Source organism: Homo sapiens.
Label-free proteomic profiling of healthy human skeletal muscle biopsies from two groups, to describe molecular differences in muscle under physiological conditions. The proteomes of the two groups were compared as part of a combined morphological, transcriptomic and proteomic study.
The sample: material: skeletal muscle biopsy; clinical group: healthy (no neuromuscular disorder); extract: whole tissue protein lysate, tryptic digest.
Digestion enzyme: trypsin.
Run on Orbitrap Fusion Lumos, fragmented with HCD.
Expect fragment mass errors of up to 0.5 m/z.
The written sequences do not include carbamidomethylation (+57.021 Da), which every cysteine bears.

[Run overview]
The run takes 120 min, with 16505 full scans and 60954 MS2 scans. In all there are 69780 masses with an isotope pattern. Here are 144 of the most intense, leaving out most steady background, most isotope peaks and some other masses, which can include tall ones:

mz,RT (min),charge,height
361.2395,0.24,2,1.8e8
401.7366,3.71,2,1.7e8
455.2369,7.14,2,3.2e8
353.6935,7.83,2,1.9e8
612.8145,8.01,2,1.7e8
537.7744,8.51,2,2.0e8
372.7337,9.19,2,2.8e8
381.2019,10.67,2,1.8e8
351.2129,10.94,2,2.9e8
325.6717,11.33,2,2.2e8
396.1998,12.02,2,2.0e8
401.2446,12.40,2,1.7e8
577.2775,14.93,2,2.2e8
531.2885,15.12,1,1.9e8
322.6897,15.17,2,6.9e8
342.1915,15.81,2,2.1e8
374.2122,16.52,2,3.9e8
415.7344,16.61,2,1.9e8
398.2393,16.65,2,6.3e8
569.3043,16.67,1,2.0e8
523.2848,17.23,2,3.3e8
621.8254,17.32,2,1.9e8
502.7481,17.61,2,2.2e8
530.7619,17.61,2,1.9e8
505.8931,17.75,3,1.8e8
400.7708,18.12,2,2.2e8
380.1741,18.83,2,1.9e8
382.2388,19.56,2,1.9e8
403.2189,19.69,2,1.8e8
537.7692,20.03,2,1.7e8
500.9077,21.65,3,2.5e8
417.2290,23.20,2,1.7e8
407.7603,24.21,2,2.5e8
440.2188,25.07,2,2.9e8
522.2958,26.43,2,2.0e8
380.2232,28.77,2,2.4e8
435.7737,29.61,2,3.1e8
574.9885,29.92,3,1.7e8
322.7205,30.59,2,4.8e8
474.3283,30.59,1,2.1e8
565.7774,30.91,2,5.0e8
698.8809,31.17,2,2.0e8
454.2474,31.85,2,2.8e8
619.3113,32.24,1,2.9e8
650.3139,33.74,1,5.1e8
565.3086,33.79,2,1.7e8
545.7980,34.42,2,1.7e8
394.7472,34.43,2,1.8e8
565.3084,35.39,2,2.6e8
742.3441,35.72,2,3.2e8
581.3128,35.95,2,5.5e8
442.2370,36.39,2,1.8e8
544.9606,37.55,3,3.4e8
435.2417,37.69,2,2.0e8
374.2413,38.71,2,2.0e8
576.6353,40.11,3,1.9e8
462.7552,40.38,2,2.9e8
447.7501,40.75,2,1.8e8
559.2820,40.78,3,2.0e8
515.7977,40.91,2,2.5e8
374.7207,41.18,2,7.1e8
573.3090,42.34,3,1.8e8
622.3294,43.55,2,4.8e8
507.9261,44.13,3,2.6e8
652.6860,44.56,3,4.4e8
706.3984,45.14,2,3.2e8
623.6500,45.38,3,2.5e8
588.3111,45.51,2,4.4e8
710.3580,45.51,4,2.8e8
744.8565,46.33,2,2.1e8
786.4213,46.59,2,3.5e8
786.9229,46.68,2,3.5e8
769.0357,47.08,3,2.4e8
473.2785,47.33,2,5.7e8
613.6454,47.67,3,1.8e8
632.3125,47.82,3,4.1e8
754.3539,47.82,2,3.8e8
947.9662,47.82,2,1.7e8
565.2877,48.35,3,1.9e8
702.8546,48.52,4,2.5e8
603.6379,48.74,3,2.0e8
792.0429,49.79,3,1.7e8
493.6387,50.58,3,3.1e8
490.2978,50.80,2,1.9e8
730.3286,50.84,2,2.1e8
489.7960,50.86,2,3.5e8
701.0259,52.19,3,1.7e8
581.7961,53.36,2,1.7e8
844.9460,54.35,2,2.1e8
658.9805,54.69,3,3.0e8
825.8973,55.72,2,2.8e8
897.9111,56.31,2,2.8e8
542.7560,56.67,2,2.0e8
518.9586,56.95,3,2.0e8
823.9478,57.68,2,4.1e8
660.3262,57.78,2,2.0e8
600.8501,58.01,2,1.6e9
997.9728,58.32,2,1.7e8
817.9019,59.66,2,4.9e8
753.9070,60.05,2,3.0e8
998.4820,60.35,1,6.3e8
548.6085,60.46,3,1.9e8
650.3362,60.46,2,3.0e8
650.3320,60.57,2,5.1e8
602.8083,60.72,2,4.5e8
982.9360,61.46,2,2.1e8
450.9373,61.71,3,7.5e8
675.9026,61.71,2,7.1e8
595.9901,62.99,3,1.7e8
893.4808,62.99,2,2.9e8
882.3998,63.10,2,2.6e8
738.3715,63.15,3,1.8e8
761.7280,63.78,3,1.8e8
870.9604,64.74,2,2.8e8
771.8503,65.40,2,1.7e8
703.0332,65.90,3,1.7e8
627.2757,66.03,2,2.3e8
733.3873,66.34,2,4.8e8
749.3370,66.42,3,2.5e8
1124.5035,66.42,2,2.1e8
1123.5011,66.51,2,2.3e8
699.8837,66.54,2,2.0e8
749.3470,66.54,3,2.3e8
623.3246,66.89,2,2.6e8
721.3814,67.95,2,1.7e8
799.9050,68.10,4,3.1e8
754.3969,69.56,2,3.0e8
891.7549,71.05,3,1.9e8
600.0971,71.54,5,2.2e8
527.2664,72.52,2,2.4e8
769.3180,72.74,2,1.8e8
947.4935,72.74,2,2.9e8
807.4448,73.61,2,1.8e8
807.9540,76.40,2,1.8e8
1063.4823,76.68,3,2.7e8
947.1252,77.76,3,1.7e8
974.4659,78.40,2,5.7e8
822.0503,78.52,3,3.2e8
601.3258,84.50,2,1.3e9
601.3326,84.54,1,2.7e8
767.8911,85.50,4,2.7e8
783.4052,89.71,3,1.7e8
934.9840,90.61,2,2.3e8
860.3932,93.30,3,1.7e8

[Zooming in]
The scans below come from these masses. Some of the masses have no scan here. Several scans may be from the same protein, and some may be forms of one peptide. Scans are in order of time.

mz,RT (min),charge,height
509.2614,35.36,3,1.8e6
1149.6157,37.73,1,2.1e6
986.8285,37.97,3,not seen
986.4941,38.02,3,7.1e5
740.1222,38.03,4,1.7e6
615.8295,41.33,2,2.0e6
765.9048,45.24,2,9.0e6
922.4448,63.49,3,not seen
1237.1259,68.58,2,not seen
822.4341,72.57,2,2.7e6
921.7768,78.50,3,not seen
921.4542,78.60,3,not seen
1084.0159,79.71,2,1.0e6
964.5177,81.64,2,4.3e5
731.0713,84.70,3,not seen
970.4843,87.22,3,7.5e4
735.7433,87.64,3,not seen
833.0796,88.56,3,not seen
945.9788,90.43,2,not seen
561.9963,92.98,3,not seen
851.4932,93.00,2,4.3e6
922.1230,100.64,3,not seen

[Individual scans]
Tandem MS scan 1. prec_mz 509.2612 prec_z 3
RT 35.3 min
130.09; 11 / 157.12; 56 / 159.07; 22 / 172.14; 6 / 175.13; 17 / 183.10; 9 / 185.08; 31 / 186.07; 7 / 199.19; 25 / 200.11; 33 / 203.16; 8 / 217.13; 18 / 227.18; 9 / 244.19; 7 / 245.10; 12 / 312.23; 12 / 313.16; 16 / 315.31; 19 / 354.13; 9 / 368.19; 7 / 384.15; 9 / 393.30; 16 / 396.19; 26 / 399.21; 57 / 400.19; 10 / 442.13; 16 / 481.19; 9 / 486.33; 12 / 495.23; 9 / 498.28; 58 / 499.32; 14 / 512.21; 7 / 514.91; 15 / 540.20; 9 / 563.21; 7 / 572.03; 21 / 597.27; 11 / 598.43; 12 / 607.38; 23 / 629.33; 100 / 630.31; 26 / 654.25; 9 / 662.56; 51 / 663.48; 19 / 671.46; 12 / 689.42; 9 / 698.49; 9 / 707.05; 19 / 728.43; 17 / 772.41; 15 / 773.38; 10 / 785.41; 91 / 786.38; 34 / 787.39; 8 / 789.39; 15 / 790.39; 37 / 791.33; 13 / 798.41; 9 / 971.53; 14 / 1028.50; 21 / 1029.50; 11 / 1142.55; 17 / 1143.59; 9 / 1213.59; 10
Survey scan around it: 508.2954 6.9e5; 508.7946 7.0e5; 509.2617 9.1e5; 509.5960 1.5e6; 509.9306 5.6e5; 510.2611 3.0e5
Fragment matches: 175.13 y1 +R, 312.23 y2 +H, 399.21 y3 +S, 200.11 y3^2, 629.33 y5 +MV, 315.31 y5^2, 728.43 y6 +V, 785.41 y7 +G, 393.30 y7^2, 971.53 y8 +W, 486.33 y8^2, 1142.55 y10 +NG, 572.03 y10^2, 1213.59 y11 +A, 607.38 y11^2, 671.46 y12^2 +Q, 707.05 y13^2 +A, 185.08 b2 +LA, 313.16 b3 +Q, 384.15 b4 +A, 798.41 b8, 598.43 y11-18^2, 662.56 y12-18^2, 157.12 a2 or y1-18, 481.19 b5-17 or y4-17, 498.28 y4 or b5, 514.91 y9^2 or b10^2, 1028.50 y9 or b10, 159.07 imm. W, 400.19 y3 iso1, 630.31 y5 iso1, 786.38 y7 iso1, 1143.59 y10 iso1
Possible identities:
#1 LAQANGWGVMVSHR - 99%
Protein: Alpha-enolase (ENO1, P06733)

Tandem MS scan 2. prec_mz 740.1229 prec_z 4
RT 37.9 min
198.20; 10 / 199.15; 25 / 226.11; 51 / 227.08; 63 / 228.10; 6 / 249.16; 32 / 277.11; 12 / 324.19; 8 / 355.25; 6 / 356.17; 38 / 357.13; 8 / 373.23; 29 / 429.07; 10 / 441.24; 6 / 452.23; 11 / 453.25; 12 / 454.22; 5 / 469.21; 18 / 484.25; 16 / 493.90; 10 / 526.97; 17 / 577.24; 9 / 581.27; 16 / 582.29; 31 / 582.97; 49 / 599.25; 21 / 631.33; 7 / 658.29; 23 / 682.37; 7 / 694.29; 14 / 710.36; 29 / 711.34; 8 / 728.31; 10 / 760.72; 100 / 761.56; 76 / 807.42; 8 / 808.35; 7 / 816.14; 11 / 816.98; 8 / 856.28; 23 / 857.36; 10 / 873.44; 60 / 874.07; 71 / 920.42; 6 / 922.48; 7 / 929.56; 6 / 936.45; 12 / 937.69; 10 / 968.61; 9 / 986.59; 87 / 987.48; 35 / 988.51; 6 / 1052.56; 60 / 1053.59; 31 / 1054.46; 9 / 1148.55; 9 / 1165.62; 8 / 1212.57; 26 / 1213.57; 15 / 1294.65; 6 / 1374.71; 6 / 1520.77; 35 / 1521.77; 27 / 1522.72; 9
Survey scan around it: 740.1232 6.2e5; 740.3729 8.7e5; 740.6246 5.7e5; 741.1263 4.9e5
Fragment matches: 373.23 y3 +PEK, 599.25 y5 +PE, 728.31 y6 +E, 1052.56 y9 +PVK, 526.97 y9^2, 1165.62 y10 +I, 1294.65 y11 +E, 1520.77 y13 +PE, 760.72 y13^2, 873.44 y15^2 +PQ, 582.97 y15^3, 986.59 y17^2 +PE, 658.29 y17^3, 277.11 b2 +YI, 631.33 b5 +KPE, 493.90 b8^2 +EPE, 1212.57 b10 +PE, 355.25 y3-18, 356.17 y3-17, 581.27 y5-18, 1148.55 y10-17, 816.14 y14-18^2, 249.16 a2, 429.07 y7^2 or b7^2, 484.25 b4-18 or y4-18, 710.36 y6-18 or b12-18^2, 357.13 y3-17 iso1, 1053.59 y9 iso1, 1213.57 b10 iso1, 1521.77 y13 iso1
Possible identities:
#1 YIKPEEPEPEPQPEEIPVKEPEPEK - 99%
Protein: Isoform 12 of Titin (TTN, Q8WZ42-12)

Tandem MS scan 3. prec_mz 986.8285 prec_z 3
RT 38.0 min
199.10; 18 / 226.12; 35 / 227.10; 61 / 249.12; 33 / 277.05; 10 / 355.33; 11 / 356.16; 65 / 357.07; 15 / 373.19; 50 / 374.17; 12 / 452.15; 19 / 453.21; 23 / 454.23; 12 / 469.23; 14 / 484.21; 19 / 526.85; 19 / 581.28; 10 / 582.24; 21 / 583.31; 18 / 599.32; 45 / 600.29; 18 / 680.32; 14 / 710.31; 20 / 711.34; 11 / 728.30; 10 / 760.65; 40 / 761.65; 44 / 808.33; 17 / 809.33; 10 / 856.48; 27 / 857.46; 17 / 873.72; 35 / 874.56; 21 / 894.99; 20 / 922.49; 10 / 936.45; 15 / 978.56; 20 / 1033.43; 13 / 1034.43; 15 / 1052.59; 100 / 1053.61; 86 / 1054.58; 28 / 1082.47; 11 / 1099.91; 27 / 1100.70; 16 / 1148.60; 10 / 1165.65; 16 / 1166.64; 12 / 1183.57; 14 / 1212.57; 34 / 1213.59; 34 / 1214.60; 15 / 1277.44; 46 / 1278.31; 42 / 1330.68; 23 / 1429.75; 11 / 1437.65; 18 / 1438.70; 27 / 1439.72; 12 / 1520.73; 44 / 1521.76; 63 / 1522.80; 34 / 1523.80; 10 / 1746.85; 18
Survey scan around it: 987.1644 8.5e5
Fragment matches: 373.19 y3 +PEK, 599.32 y5 +PE, 728.30 y6 +E, 856.48 y7 +K, 1052.59 y9 +PV, 526.85 y9^2, 1165.65 y10 +I, 1520.73 y13 +PEE, 873.72 y15^2 +PQ, 1099.91 y19^2, 1277.44 y22^2 +PEE, 277.05 b2 +YI, 1212.57 b10, 1437.65 b12 +PQ, 356.16 y3-17, 484.21 y4-18, 581.28 y5-18, 582.24 y5-17, 1148.60 y10-17, 249.12 a2, 710.31 y6-18 or b12-18^2, 357.07 y3-17 iso1, 374.17 y3 iso1, 600.29 y5 iso1, 1166.64 y10 iso1
Possible identities:
#1 YIKPEEPEPEPQPEEIPVKEPEPEK selected as M+1 - 90%
#2 YIKPEEPEPEPQ(deam)PEEIPVKEPEPEK - 10%
A deamidated peptide is hard to tell from a heavier isotope of the unmodified one.
Protein: Isoform 12 of Titin (TTN, Q8WZ42-12)

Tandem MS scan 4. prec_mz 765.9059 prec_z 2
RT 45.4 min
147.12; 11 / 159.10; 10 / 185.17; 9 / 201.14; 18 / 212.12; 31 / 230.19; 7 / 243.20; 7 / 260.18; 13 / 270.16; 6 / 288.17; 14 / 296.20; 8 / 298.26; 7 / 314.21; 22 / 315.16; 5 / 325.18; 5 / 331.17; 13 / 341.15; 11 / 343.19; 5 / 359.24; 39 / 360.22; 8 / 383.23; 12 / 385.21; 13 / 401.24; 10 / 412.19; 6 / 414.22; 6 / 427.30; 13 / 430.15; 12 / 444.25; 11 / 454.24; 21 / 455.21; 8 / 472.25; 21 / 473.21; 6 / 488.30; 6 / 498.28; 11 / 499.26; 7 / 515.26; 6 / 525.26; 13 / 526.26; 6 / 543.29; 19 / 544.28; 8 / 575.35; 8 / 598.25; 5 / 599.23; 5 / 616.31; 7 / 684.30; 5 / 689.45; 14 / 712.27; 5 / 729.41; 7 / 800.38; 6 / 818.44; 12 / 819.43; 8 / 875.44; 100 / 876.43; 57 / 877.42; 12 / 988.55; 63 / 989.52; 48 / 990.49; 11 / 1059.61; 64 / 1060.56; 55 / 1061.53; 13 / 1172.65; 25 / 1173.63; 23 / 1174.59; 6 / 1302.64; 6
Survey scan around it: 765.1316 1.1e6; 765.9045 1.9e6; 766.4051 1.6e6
Fragment matches: 147.12 y1 +K, 260.18 y2 +L, 359.24 y3 +V, 488.30 y4 +E, 575.35 y5 +S, 689.45 y6 +N, 818.44 y7 +E, 875.44 y8 +G, 988.55 y9 +L, 1059.61 y10 +A, 1172.65 y11 +L, 159.10 b2 +AS, 230.19 b3 +A, 472.25 b5 +EL, 543.29 b6 +A, 243.20 y2-17, 800.38 y7-18, 212.12 b3-18, 341.15 b4-18, 454.24 b5-18, 525.26 b6-18, 331.17 a4, 444.25 a5, 515.26 a6, 360.22 y3 iso1, 455.21 b5-18 iso1, 473.21 b5 iso1, 544.28 b6 iso1, 819.43 y7 iso1, 876.43 y8 iso1, 989.52 y9 iso1, 1173.63 y11 iso1
Possible identities:
#1 ASAELALGENSEVLK - 99%
Protein: Aspartate aminotransferase, mitochondrial (GOT2, P00505)

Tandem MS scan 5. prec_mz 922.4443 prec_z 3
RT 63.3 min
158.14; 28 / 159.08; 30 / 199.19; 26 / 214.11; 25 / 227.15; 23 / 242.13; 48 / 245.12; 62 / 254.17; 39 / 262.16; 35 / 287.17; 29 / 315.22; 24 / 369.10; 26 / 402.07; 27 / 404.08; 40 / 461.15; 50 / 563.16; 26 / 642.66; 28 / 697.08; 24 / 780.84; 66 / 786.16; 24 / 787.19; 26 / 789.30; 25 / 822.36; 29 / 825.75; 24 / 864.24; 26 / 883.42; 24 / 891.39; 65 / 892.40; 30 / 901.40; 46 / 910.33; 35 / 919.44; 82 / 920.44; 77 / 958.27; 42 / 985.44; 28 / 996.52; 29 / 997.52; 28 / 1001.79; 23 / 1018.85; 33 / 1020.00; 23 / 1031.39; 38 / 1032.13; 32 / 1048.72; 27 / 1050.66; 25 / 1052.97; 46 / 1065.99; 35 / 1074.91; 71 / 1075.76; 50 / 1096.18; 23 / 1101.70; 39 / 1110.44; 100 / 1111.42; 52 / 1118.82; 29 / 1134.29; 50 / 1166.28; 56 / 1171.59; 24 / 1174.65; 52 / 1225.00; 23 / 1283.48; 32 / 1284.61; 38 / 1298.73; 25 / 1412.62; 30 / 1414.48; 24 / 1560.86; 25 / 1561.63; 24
Fragment matches: 262.16 y2 +DK, 1284.61 y11, 1560.86 y13 +FE, 780.84 y13^2, 901.40 y15^2 +QL, 958.27 y16^2 +L, 1031.39 y17^2 +F, 1074.91 y18^2 +S, 1110.44 y19^2 +A, 1174.65 y20^2 +Q, 1225.00 y21^2 +T, 159.08 b2 +GT, 242.13 b3-18
Possible identities:
#1 GTTGTQASFLQLFEGDDHKVEQ(deam)LDK - 55%
#2 GTTGTQASFLQ(deam)LFEGDDHKVEQLDK - 15%
Positional isomers that this scan does not fully resolve.
Protein: Adenylosuccinate lyase (ADSL, P30566), if the peptide is right

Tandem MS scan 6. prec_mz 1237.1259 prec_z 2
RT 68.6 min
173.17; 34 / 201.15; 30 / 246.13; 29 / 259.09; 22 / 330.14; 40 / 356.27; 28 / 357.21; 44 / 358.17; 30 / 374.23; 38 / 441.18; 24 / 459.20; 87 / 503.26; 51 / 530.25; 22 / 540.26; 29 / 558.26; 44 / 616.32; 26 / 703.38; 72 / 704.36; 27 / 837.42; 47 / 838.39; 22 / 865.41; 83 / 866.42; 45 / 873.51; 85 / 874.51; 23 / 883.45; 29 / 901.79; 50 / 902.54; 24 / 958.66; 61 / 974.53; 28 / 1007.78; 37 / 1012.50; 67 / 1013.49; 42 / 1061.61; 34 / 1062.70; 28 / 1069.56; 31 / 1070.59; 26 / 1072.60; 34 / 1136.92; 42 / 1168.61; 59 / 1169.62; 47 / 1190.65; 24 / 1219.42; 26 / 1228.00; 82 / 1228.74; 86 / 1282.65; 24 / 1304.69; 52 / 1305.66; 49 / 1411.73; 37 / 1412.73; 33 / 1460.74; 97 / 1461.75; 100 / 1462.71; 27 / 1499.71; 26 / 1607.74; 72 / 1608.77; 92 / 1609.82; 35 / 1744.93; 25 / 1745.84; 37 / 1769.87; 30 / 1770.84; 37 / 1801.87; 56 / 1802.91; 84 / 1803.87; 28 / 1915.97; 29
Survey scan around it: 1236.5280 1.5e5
Fragment matches: 246.13 y2 +VK, 374.23 y3 +Q, 503.26 y4 +E, 616.32 y5 +L, 703.38 y6 +S, 873.51 y8 +GL, 974.53 y9 +T, 1061.61 y10 +S, 1190.65 y11 +E, 1305.66 y12 +N(deam), 1461.75 y14 +GV, 1608.77 y15 +F, 1745.84 y16 +H, 1802.91 y17 +G, 1915.97 y18 +L, 958.66 y18^2, 1072.60 y20^2 +EV, 1136.92 y21^2 +E, 201.15 b2 +TV, 330.14 b3 +E, 459.20 b4 +E, 558.26 b5 +V, 865.41 b8 +LGH, 1012.50 b9 +F, 1069.56 b10 +G, 1168.61 b11 +V, 1499.71 b14 +N(deam)ES, 1770.84 b17 +TGL, 356.27 y3-18, 357.21 y3-17, 441.18 b4-18, 540.26 b5-18, 173.17 a2, 530.25 a5, 837.42 a8, 1228.00 parent-18^2, 704.36 y6 iso1, 866.42 b8 iso1, 874.51 y8 iso1, 1013.49 b9 iso1, 1062.70 y10 iso1, 1070.59 b10 iso1, 1169.62 b11 iso1, 1462.71 y14 iso1, 1609.82 y15 iso1, 1803.87 y17 iso1
Possible identities:
#1 TVEEVLGHFGVN(deam)ESTGLSLEQVK - 85%
Protein: Sarcoplasmic/endoplasmic reticulum calcium ATPase 2 (ATP2A2, P16615)

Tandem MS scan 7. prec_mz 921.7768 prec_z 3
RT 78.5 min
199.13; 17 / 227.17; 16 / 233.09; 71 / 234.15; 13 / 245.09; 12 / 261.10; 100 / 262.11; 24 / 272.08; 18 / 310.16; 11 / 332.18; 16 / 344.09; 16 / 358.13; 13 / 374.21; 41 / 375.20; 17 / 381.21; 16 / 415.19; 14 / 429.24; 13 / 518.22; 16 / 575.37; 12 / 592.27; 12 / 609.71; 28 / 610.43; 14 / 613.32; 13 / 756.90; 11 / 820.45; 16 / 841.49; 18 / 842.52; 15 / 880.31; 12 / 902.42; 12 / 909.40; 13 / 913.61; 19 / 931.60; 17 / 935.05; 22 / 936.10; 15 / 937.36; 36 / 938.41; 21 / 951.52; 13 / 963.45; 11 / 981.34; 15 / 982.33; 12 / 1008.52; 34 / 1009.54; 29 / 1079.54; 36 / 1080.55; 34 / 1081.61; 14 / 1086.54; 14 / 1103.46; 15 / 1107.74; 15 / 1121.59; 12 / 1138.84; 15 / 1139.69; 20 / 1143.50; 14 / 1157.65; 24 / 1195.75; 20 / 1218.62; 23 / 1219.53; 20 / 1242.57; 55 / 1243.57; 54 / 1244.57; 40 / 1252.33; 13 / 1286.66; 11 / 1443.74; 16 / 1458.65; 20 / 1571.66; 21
Fragment matches: 381.21 y3 +SFK, 518.22 y4 +H, 880.31 y7 +SQF, 937.36 y8 +G, 1008.52 y9 +A, 1079.54 y10 +A, 1242.57 y11 +Y, 1571.66 y14 +DN(deam)V, 981.34 y17^2 +VYQ, 1103.46 y19^2 +DE, 1138.84 y20^2 +A, 1195.75 y21^2 +L, 1252.33 y22^2 +L, 261.10 b2 +LF, 374.21 b3 +L, 841.49 y15-18^2, 233.09 a2, 938.41 y8 iso1, 1243.57 y11 iso1
Possible identities:
#1 LFLLADEVYQDN(deam)VYAAGSQFHSFK - 65%
#2 LFLLADEVYQ(deam)DNVYAAGSQFHSFK - 15%
Positional isomers that this scan does not fully resolve.
Protein: Alanine aminotransferase 1 (GPT, P24298), if the peptide is right

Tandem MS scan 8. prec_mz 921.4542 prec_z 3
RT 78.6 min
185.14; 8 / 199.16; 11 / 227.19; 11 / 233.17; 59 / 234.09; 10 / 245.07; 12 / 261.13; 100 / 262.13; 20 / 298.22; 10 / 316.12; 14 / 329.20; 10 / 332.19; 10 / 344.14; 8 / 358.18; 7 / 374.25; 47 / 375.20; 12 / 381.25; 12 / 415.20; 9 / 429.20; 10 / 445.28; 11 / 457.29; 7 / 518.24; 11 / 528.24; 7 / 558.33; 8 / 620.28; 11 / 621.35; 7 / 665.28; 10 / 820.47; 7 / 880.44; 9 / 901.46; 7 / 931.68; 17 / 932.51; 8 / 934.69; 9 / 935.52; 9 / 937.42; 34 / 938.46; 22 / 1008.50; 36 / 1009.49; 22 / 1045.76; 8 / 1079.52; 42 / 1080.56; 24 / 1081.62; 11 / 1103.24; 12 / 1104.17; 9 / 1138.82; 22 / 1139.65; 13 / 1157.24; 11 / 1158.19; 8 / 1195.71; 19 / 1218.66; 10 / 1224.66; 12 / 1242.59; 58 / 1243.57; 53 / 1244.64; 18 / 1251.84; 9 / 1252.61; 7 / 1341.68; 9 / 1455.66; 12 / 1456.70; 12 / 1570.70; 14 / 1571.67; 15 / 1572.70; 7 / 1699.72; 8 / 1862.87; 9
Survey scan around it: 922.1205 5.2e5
Fragment matches: 381.25 y3 +SFK, 518.24 y4 +H, 665.28 y5 +F, 880.44 y7 +SQ, 937.42 y8 +G, 1008.50 y9 +A, 1079.52 y10 +A, 1242.59 y11 +Y, 1341.68 y12 +V, 1455.66 y13 +N, 1570.70 y14 +D, 931.68 y16^2 +YQ, 1045.76 y18^2 +EV, 1103.24 y19^2 +D, 1138.82 y20^2 +A, 1251.84 y22^2 +LL, 261.13 b2 +LF, 374.25 b3 +L, 558.33 b5 +LA, 901.46 b8 +DEV, 1224.66 y11-18, 233.17 a2, 375.20 b3 iso1, 938.46 y8 iso1, 1009.49 y9 iso1, 1080.56 y10 iso1, 1243.57 y11 iso1, 1456.70 y13 iso1, 1571.67 y14 iso1
Possible identities:
#1 LFLLADEVYQDNVYAAGSQFHSFK - 99%
Protein: Alanine aminotransferase 1 (GPT, P24298)

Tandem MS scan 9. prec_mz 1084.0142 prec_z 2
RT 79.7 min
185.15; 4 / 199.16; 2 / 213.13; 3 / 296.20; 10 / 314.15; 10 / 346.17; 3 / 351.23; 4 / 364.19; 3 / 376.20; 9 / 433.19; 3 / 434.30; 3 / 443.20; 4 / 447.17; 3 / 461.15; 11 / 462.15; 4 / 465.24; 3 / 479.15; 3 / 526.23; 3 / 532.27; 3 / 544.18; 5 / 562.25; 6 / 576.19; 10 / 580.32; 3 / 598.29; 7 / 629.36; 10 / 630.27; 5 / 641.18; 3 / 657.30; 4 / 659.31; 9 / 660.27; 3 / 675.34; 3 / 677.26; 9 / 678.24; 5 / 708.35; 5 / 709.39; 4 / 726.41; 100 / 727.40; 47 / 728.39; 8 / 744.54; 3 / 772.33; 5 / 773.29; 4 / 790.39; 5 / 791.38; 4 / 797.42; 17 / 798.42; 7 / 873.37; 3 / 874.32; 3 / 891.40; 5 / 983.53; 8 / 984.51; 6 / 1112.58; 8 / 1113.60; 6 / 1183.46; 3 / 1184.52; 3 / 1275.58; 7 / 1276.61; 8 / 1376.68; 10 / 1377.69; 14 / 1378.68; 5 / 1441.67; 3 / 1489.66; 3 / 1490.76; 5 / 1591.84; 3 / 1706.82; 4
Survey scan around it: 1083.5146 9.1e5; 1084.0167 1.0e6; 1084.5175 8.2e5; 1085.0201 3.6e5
Fragment matches: no assignments
Possible identities: no peptide assigned

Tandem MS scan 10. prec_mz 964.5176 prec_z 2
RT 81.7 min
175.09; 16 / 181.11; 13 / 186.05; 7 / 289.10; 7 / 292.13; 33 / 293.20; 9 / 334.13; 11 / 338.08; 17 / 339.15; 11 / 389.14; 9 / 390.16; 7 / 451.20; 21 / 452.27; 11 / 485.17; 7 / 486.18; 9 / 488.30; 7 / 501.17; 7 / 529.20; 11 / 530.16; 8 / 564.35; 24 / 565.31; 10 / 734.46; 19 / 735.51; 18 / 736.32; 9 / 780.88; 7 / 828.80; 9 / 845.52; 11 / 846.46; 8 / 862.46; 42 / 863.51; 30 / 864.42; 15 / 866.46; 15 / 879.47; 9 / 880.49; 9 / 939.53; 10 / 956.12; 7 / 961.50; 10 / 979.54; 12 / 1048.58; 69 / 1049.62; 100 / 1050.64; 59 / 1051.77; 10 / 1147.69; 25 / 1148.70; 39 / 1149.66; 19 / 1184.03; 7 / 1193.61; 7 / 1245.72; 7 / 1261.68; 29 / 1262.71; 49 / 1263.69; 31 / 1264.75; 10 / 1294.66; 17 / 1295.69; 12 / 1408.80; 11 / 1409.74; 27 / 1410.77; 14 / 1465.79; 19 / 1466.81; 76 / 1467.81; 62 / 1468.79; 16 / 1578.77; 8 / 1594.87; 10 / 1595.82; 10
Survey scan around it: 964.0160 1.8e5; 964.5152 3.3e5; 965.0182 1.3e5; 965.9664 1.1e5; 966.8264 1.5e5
Fragment matches: 175.09 y1 +R, 338.08 y2 +Y, 451.20 y3 +I, 564.35 y4 +I, 734.46 y6 +GI, 862.46 y7 +Q, 961.50 y8 +V, 1048.58 y9 +S, 1147.69 y10 +V, 1262.71 y11 +N(deam), 1409.74 y12 +F, 1466.81 y13 +G, 1594.87 y14 +Q, 879.47 y15^2 +Y, 334.13 b3 +GLY, 880.49 b8, 845.52 y7-17, 1245.72 y11-17, 501.17 b5-18, 565.31 y4 iso1, 863.51 y7 iso1, 1263.69 y11 iso1, 1410.77 y12 iso1, 1467.81 y13 iso1, 1595.82 y14 iso1
Possible identities:
#1 GLYQGFN(deam)VSVQGIIIYR - 80%
#2 GLYQGFNVSVQ(deam)GIIIYR - 10%
Positional isomers that this scan does not fully resolve.
Protein: ADP/ATP translocase 1 (SLC25A4, P12235) (or a close relative)

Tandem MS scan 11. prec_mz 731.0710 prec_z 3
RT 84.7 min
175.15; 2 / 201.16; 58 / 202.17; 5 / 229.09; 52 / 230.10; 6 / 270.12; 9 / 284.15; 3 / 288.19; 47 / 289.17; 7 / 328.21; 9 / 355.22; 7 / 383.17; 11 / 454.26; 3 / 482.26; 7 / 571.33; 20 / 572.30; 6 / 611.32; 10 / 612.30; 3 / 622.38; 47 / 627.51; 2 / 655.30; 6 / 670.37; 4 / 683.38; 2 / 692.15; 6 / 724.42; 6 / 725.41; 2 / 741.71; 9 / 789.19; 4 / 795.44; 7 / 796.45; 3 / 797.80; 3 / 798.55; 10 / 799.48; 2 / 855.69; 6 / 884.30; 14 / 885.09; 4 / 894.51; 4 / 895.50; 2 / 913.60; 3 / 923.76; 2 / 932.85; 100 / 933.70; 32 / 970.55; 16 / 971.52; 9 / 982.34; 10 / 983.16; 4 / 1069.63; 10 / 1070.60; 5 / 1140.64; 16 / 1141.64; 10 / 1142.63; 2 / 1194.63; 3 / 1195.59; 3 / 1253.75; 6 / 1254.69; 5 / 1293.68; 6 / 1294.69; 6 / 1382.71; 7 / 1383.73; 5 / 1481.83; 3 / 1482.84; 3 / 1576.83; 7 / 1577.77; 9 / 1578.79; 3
Fragment matches: 175.15 y1 +R, 288.19 y2 +I, 571.33 y5 +PAD, 670.37 y6 +V, 798.55 y7 +K, 913.60 y8 +D, 970.55 y9 +G, 1069.63 y10 +V, 1140.64 y11 +A, 1253.75 y12 +I, 627.51 y12^2, 1382.71 y13 +E, 1481.83 y14 +V, 741.71 y14^2, 855.69 y16^2 +DI, 884.30 y17^2 +G, 932.85 y18^2 +P, 622.38 y18^3, 982.34 y19^2 +V, 229.09 b2 +DI, 328.21 b3 +V, 482.26 b5 +PG, 611.32 b12^2, 270.12 y2-18, 201.16 a2, 454.26 a5, 572.30 y5 iso1, 799.48 y7 iso1, 971.52 y9 iso1, 1070.60 y10 iso1, 1141.64 y11 iso1, 1254.69 y12 iso1, 1383.73 y13 iso1, 1482.84 y14 iso1
Possible identities:
#1 DIVPGDIVEIAVGDKVPADIR - 99%
Protein: Sarcoplasmic/endoplasmic reticulum calcium ATPase 2 (ATP2A2, P16615)

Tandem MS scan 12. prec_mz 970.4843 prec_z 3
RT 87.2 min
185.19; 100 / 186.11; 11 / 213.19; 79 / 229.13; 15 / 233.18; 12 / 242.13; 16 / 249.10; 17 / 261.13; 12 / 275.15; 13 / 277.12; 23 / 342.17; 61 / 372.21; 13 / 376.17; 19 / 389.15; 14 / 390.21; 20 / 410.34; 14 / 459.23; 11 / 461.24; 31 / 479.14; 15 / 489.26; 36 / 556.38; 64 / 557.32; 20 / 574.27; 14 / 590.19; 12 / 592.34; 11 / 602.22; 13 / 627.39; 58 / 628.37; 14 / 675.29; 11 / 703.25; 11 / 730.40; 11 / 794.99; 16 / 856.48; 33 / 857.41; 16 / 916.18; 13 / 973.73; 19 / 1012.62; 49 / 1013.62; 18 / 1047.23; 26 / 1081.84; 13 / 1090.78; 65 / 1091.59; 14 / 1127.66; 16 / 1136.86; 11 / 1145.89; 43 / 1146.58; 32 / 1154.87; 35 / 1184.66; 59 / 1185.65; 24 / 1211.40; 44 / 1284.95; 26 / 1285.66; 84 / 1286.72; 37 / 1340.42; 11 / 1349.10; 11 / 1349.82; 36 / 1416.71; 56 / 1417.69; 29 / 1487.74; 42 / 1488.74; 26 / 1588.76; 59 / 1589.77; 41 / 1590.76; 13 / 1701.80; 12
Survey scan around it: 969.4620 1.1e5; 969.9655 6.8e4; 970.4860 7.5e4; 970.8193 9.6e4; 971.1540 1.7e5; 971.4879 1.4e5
Fragment matches: 275.15 y2 +KK, 459.23 y4 +AL, 556.38 y5 +P, 627.39 y6 +A, 372.21 y7^2 +D, 856.48 y8 +N, 1012.62 y10 +GV, 1127.66 y11 +D, 1184.66 y12 +G, 1285.66 y13 +T, 1416.71 y14 +M, 1487.74 y15 +A, 1588.76 y16 +T, 794.99 y16^2, 1701.80 y17 +I, 916.18 y18^2 +E, 973.73 y19^2 +D, 1047.23 y20^2 +F, 1090.78 y21^2 +S, 1154.87 y22^2 +Q, 1211.40 y23^2 +L, 1284.95 y24^2 +F, 1349.10 y25^2 +E, 213.19 b2 +IV, 342.17 b3 +E, 489.26 b4 +F, 602.22 b5 +L, 730.40 b6 +Q, 185.19 a2, 461.24 a4, 557.32 y5 iso1, 628.37 y6 iso1, 857.41 y8 iso1, 1013.62 y10 iso1, 1185.65 y12 iso1, 1286.72 y13 iso1, 1417.69 y14 iso1, 1488.74 y15 iso1, 1589.77 y16 iso1
Possible identities:
#1 IVEFLQSFDEITAMTGDGVNDAPALKK - 90%
Protein: Sarcoplasmic/endoplasmic reticulum calcium ATPase 2 (ATP2A2, P16615)

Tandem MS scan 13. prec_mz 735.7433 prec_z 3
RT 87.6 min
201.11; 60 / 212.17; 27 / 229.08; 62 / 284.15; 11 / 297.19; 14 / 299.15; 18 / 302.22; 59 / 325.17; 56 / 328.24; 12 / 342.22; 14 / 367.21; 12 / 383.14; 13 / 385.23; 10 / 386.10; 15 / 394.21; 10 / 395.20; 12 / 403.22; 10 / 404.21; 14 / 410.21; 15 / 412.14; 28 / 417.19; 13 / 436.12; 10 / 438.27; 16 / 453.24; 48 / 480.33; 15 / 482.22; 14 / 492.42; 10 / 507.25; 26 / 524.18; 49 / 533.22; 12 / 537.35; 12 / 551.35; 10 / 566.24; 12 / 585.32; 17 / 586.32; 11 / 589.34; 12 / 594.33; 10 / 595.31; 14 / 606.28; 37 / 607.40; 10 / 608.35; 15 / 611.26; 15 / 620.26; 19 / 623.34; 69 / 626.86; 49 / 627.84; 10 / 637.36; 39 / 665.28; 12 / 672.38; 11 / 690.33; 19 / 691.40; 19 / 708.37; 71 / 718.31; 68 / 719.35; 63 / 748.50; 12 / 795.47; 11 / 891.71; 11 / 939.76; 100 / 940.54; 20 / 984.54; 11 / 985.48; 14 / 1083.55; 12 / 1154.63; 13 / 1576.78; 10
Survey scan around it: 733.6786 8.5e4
Fragment matches: no assignments
Possible identities: unknown

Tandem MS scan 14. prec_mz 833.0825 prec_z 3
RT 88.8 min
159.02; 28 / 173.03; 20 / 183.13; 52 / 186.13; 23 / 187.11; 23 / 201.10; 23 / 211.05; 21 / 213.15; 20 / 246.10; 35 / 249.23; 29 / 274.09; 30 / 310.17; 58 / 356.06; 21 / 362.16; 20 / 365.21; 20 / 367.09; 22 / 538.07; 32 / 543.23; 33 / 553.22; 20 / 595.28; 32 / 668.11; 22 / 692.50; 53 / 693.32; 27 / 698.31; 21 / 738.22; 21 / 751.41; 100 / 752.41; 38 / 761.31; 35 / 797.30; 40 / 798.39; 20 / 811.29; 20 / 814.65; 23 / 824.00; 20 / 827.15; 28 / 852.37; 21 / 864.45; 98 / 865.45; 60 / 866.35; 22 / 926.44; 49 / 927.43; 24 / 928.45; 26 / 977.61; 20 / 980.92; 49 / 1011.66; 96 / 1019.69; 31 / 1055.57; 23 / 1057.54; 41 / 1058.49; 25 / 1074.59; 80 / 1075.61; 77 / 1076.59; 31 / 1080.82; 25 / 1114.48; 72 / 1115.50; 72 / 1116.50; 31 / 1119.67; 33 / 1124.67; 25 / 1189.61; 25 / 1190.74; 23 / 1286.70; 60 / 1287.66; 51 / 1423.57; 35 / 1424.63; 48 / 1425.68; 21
Fragment matches: 365.21 y3 +AFK, 183.13 y3^2, 595.28 y5 +TE, 751.41 y7 +GV, 864.45 y8 +L, 977.61 y9 +I, 1074.59 y10 +P, 538.07 y10^2, 1189.61 y11 +D, 1286.70 y12 +P, 692.50 y13^2 +P, 1019.69 y19^2, 274.09 b2 +SW, 698.31 b5 +WTH, 797.30 b6 +V, 926.44 b7 +E, 1057.54 b8 +M, 1114.48 b9 +G, 1423.57 b12 +PPD, 761.31 b13^2 +P, 543.23 b4-18, 246.10 a2, 827.15 parent-18^3, 159.02 imm. W, 752.41 y7 iso1, 798.39 b6 iso1, 865.45 y8 iso1, 927.43 b7 iso1, 1058.49 b8 iso1, 1190.74 y11 iso1, 1287.66 y12 iso1
Possible identities:
#1 SWWTHVEMGPPDPILGVTEAFK - 99%
Protein: Aspartate aminotransferase, mitochondrial (GOT2, P00505)

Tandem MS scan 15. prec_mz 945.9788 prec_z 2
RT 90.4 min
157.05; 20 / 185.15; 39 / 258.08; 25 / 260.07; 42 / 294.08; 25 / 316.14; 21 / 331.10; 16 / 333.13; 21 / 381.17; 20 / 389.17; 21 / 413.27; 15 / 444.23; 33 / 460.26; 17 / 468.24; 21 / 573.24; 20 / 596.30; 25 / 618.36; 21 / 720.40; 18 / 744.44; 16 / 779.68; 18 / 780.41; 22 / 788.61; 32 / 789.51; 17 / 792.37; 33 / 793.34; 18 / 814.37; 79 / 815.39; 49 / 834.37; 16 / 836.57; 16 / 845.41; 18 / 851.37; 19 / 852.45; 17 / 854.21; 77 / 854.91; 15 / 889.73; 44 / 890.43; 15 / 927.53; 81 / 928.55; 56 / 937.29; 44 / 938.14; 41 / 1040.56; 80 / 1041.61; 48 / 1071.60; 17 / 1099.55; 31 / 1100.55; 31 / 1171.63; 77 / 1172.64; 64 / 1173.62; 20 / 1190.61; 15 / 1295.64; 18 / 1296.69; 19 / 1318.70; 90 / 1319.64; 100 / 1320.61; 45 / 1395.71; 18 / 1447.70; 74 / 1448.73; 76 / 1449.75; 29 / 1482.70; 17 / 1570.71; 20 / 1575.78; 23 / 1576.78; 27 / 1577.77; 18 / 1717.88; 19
Fragment matches: 618.36 y6, 814.37 y8 +PV, 927.53 y9 +L, 1040.56 y10 +I, 1171.63 y11 +M, 1318.70 y12 +F, 1447.70 y13 +E, 1575.78 y14 +Q, 788.61 y14^2, 854.21 y15^2 +M, 889.73 y16^2 +A, 185.15 b2 +LA, 316.14 b3 +M, 444.23 b4 +Q, 573.24 b5 +E, 720.40 b6 +F, 851.37 b7 +M, 834.37 b7-17, 157.05 a2 or y1-18, 937.29 parent-18^2, 815.39 y8 iso1, 928.55 y9 iso1, 1041.61 y10 iso1, 1172.64 y11 iso1, 1448.73 y13 iso1, 1576.78 y14 iso1
Possible identities:
#1 LAMQEFMILPVGAAN(-nh3)FR - 65%
Protein: Alpha-enolase (ENO1, P06733), if the peptide is right

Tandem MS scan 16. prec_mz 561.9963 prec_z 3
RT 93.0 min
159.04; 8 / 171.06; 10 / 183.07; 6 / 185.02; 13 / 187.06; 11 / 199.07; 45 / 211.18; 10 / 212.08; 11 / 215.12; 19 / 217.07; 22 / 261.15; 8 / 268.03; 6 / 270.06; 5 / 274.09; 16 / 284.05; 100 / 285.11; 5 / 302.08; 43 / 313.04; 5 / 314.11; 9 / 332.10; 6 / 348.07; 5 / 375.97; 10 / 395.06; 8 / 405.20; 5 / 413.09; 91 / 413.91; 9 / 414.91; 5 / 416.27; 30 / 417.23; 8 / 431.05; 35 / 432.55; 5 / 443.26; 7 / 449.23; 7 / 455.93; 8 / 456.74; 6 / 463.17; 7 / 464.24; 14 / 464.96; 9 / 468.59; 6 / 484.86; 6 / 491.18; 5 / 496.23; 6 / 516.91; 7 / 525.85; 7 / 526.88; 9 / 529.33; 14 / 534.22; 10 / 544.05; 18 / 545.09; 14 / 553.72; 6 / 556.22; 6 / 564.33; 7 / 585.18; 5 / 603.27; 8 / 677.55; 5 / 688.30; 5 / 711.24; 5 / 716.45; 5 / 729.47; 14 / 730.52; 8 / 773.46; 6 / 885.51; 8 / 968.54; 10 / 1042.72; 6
Fragment matches: 416.27 y4, 529.33 y5 +L, 729.47 y7 +SL, 968.54 y10 +GS(-h2o)L, 484.86 y10^2, 199.07 b2 +TP, 603.27 b6, 716.45 b7 +L, 773.46 b8 +G, 171.06 a2, 284.05 a3, 302.08 b6^2 or y3-17, 417.23 y4 iso1, 730.52 y7 iso1
Possible identities:
#1 TPIGSFLGS(-h2o)LSLLPATK - 70%
#2 TPIGSFLGSLS(-h2o)LLPATK - 10%
Positional isomers that this scan does not fully resolve.
Protein: Acetyl-CoA acetyltransferase, mitochondrial (ACAT1, P24752)

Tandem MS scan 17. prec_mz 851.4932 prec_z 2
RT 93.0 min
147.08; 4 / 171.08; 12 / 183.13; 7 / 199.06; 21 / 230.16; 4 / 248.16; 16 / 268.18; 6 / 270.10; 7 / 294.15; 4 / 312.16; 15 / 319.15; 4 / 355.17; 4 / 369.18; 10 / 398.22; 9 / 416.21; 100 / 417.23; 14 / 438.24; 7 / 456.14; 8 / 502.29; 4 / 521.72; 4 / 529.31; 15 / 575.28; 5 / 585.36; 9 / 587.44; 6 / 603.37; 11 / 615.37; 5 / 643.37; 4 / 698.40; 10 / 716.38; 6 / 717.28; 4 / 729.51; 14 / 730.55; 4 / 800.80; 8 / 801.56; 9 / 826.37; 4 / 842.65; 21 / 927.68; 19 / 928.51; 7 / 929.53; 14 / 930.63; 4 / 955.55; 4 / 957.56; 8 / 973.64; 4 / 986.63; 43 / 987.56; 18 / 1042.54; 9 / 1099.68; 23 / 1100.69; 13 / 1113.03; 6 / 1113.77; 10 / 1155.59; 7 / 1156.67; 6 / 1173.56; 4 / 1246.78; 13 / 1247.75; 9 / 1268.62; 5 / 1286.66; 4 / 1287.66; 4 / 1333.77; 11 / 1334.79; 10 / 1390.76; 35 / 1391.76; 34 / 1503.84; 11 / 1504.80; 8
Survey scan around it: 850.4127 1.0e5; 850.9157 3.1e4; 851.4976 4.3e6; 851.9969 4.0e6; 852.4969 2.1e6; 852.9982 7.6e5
Fragment matches: 147.08 y1 +K, 248.16 y2 +T, 319.15 y3 +A, 416.21 y4 +P, 529.31 y5 +L, 729.51 y7 +SL, 929.53 y9 +SL, 986.63 y10 +G, 1099.68 y11 +L, 1246.78 y12 +F, 1333.77 y13 +S, 1390.76 y14 +G, 1503.84 y15 +I, 199.06 b2 +TP, 312.16 b3 +I, 369.18 b4 +G, 456.14 b5 +S, 603.37 b6 +F, 716.38 b7 +L, 973.64 b10 +GSL, 1173.56 b12 +SL, 1286.66 b13 +L, 230.16 y2-18, 398.22 y4-18, 294.15 b3-18, 438.24 b5-18, 585.36 b6-18, 698.40 b7-18, 955.55 b10-18, 1042.54 b11-18, 1155.59 b12-18, 1268.62 b13-18, 171.08 a2, 575.28 a6, 417.23 y4 iso1, 730.55 y7 iso1, 930.63 y9 iso1, 987.56 y10 iso1, 1100.69 y11 iso1, 1156.67 b12-18 iso1, 1247.75 y12 iso1, 1287.66 b13 iso1, 1334.79 y13 iso1, 1391.76 y14 iso1, 1504.80 y15 iso1
Possible identities:
#1 TPIGSFLGSLSLLPATK - 99%
Protein: Acetyl-CoA acetyltransferase, mitochondrial (ACAT1, P24752)

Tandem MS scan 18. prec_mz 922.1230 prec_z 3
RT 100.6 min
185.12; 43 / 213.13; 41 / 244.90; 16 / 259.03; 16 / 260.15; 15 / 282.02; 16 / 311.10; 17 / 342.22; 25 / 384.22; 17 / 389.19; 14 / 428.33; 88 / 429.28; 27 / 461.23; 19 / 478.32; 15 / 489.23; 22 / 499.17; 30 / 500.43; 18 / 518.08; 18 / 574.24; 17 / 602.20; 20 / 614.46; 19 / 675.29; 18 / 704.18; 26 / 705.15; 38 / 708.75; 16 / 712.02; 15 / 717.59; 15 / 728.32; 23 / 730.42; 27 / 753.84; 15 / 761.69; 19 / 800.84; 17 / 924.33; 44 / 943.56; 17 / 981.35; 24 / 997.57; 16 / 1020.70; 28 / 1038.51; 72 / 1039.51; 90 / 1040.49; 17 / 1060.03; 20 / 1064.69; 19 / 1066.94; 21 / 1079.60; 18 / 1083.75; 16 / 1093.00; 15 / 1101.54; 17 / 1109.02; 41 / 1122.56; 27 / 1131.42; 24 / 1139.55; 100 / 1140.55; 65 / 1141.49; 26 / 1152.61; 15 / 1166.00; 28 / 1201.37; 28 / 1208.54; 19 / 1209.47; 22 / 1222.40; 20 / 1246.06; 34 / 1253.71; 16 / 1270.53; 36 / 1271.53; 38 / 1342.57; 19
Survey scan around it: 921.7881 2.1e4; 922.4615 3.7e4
Fragment matches: no assignments
Possible identities: no confident match

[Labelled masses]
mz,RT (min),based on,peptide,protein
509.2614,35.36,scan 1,LAQANGWGVMVSHR,ENO1
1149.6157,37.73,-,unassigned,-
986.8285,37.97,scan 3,YIKPEEPEPEPQPEEIPVKEPEPEK selected as M+1,TTN
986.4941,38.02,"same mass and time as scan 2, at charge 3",YIKPEEPEPEPQPEEIPVKEPEPEK,TTN
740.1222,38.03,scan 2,YIKPEEPEPEPQPEEIPVKEPEPEK,TTN
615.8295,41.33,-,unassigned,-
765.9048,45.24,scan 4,ASAELALGENSEVLK,GOT2
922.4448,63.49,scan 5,GTTGTQASFLQLFEGDDHKVEQ(deam)LDK (uncertain),"ADSL, if the peptide is right"
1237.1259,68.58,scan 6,TVEEVLGHFGVN(deam)ESTGLSLEQVK,ATP2A2
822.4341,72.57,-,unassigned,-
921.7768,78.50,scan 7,LFLLADEVYQDN(deam)VYAAGSQFHSFK (uncertain),"GPT, if the peptide is right"
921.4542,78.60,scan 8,LFLLADEVYQDNVYAAGSQFHSFK,GPT
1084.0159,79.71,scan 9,unassigned,-
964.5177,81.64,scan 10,GLYQGFN(deam)VSVQGIIIYR (site uncertain),SLC25A4 (or a close relative)
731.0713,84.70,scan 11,DIVPGDIVEIAVGDKVPADIR,ATP2A2
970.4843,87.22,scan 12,IVEFLQSFDEITAMTGDGVNDAPALKK,ATP2A2
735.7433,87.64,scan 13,unassigned,-
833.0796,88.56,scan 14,SWWTHVEMGPPDPILGVTEAFK,GOT2
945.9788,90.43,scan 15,LAMQEFMILPVGAAN(-nh3)FR (uncertain),"ENO1, if the peptide is right"
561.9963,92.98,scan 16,TPIGSFLGS(-h2o)LSLLPATK (site uncertain),ACAT1
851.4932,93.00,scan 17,TPIGSFLGSLSLLPATK,ACAT1
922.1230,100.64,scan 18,unassigned,-

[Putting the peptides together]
- Scans 4 and 14: 2 peptides of Aspartate aminotransferase, mitochondrial (GOT2, P00505). These scans cover residues 31-52 and 108-122 of its 430 residues.
- Scans 6, 11 and 12: 3 peptides of Sarcoplasmic/endoplasmic reticulum calcium ATPase 2 (ATP2A2, P16615). These scans cover residues 8-30, 144-164 and 686-712 of its 1042 residues.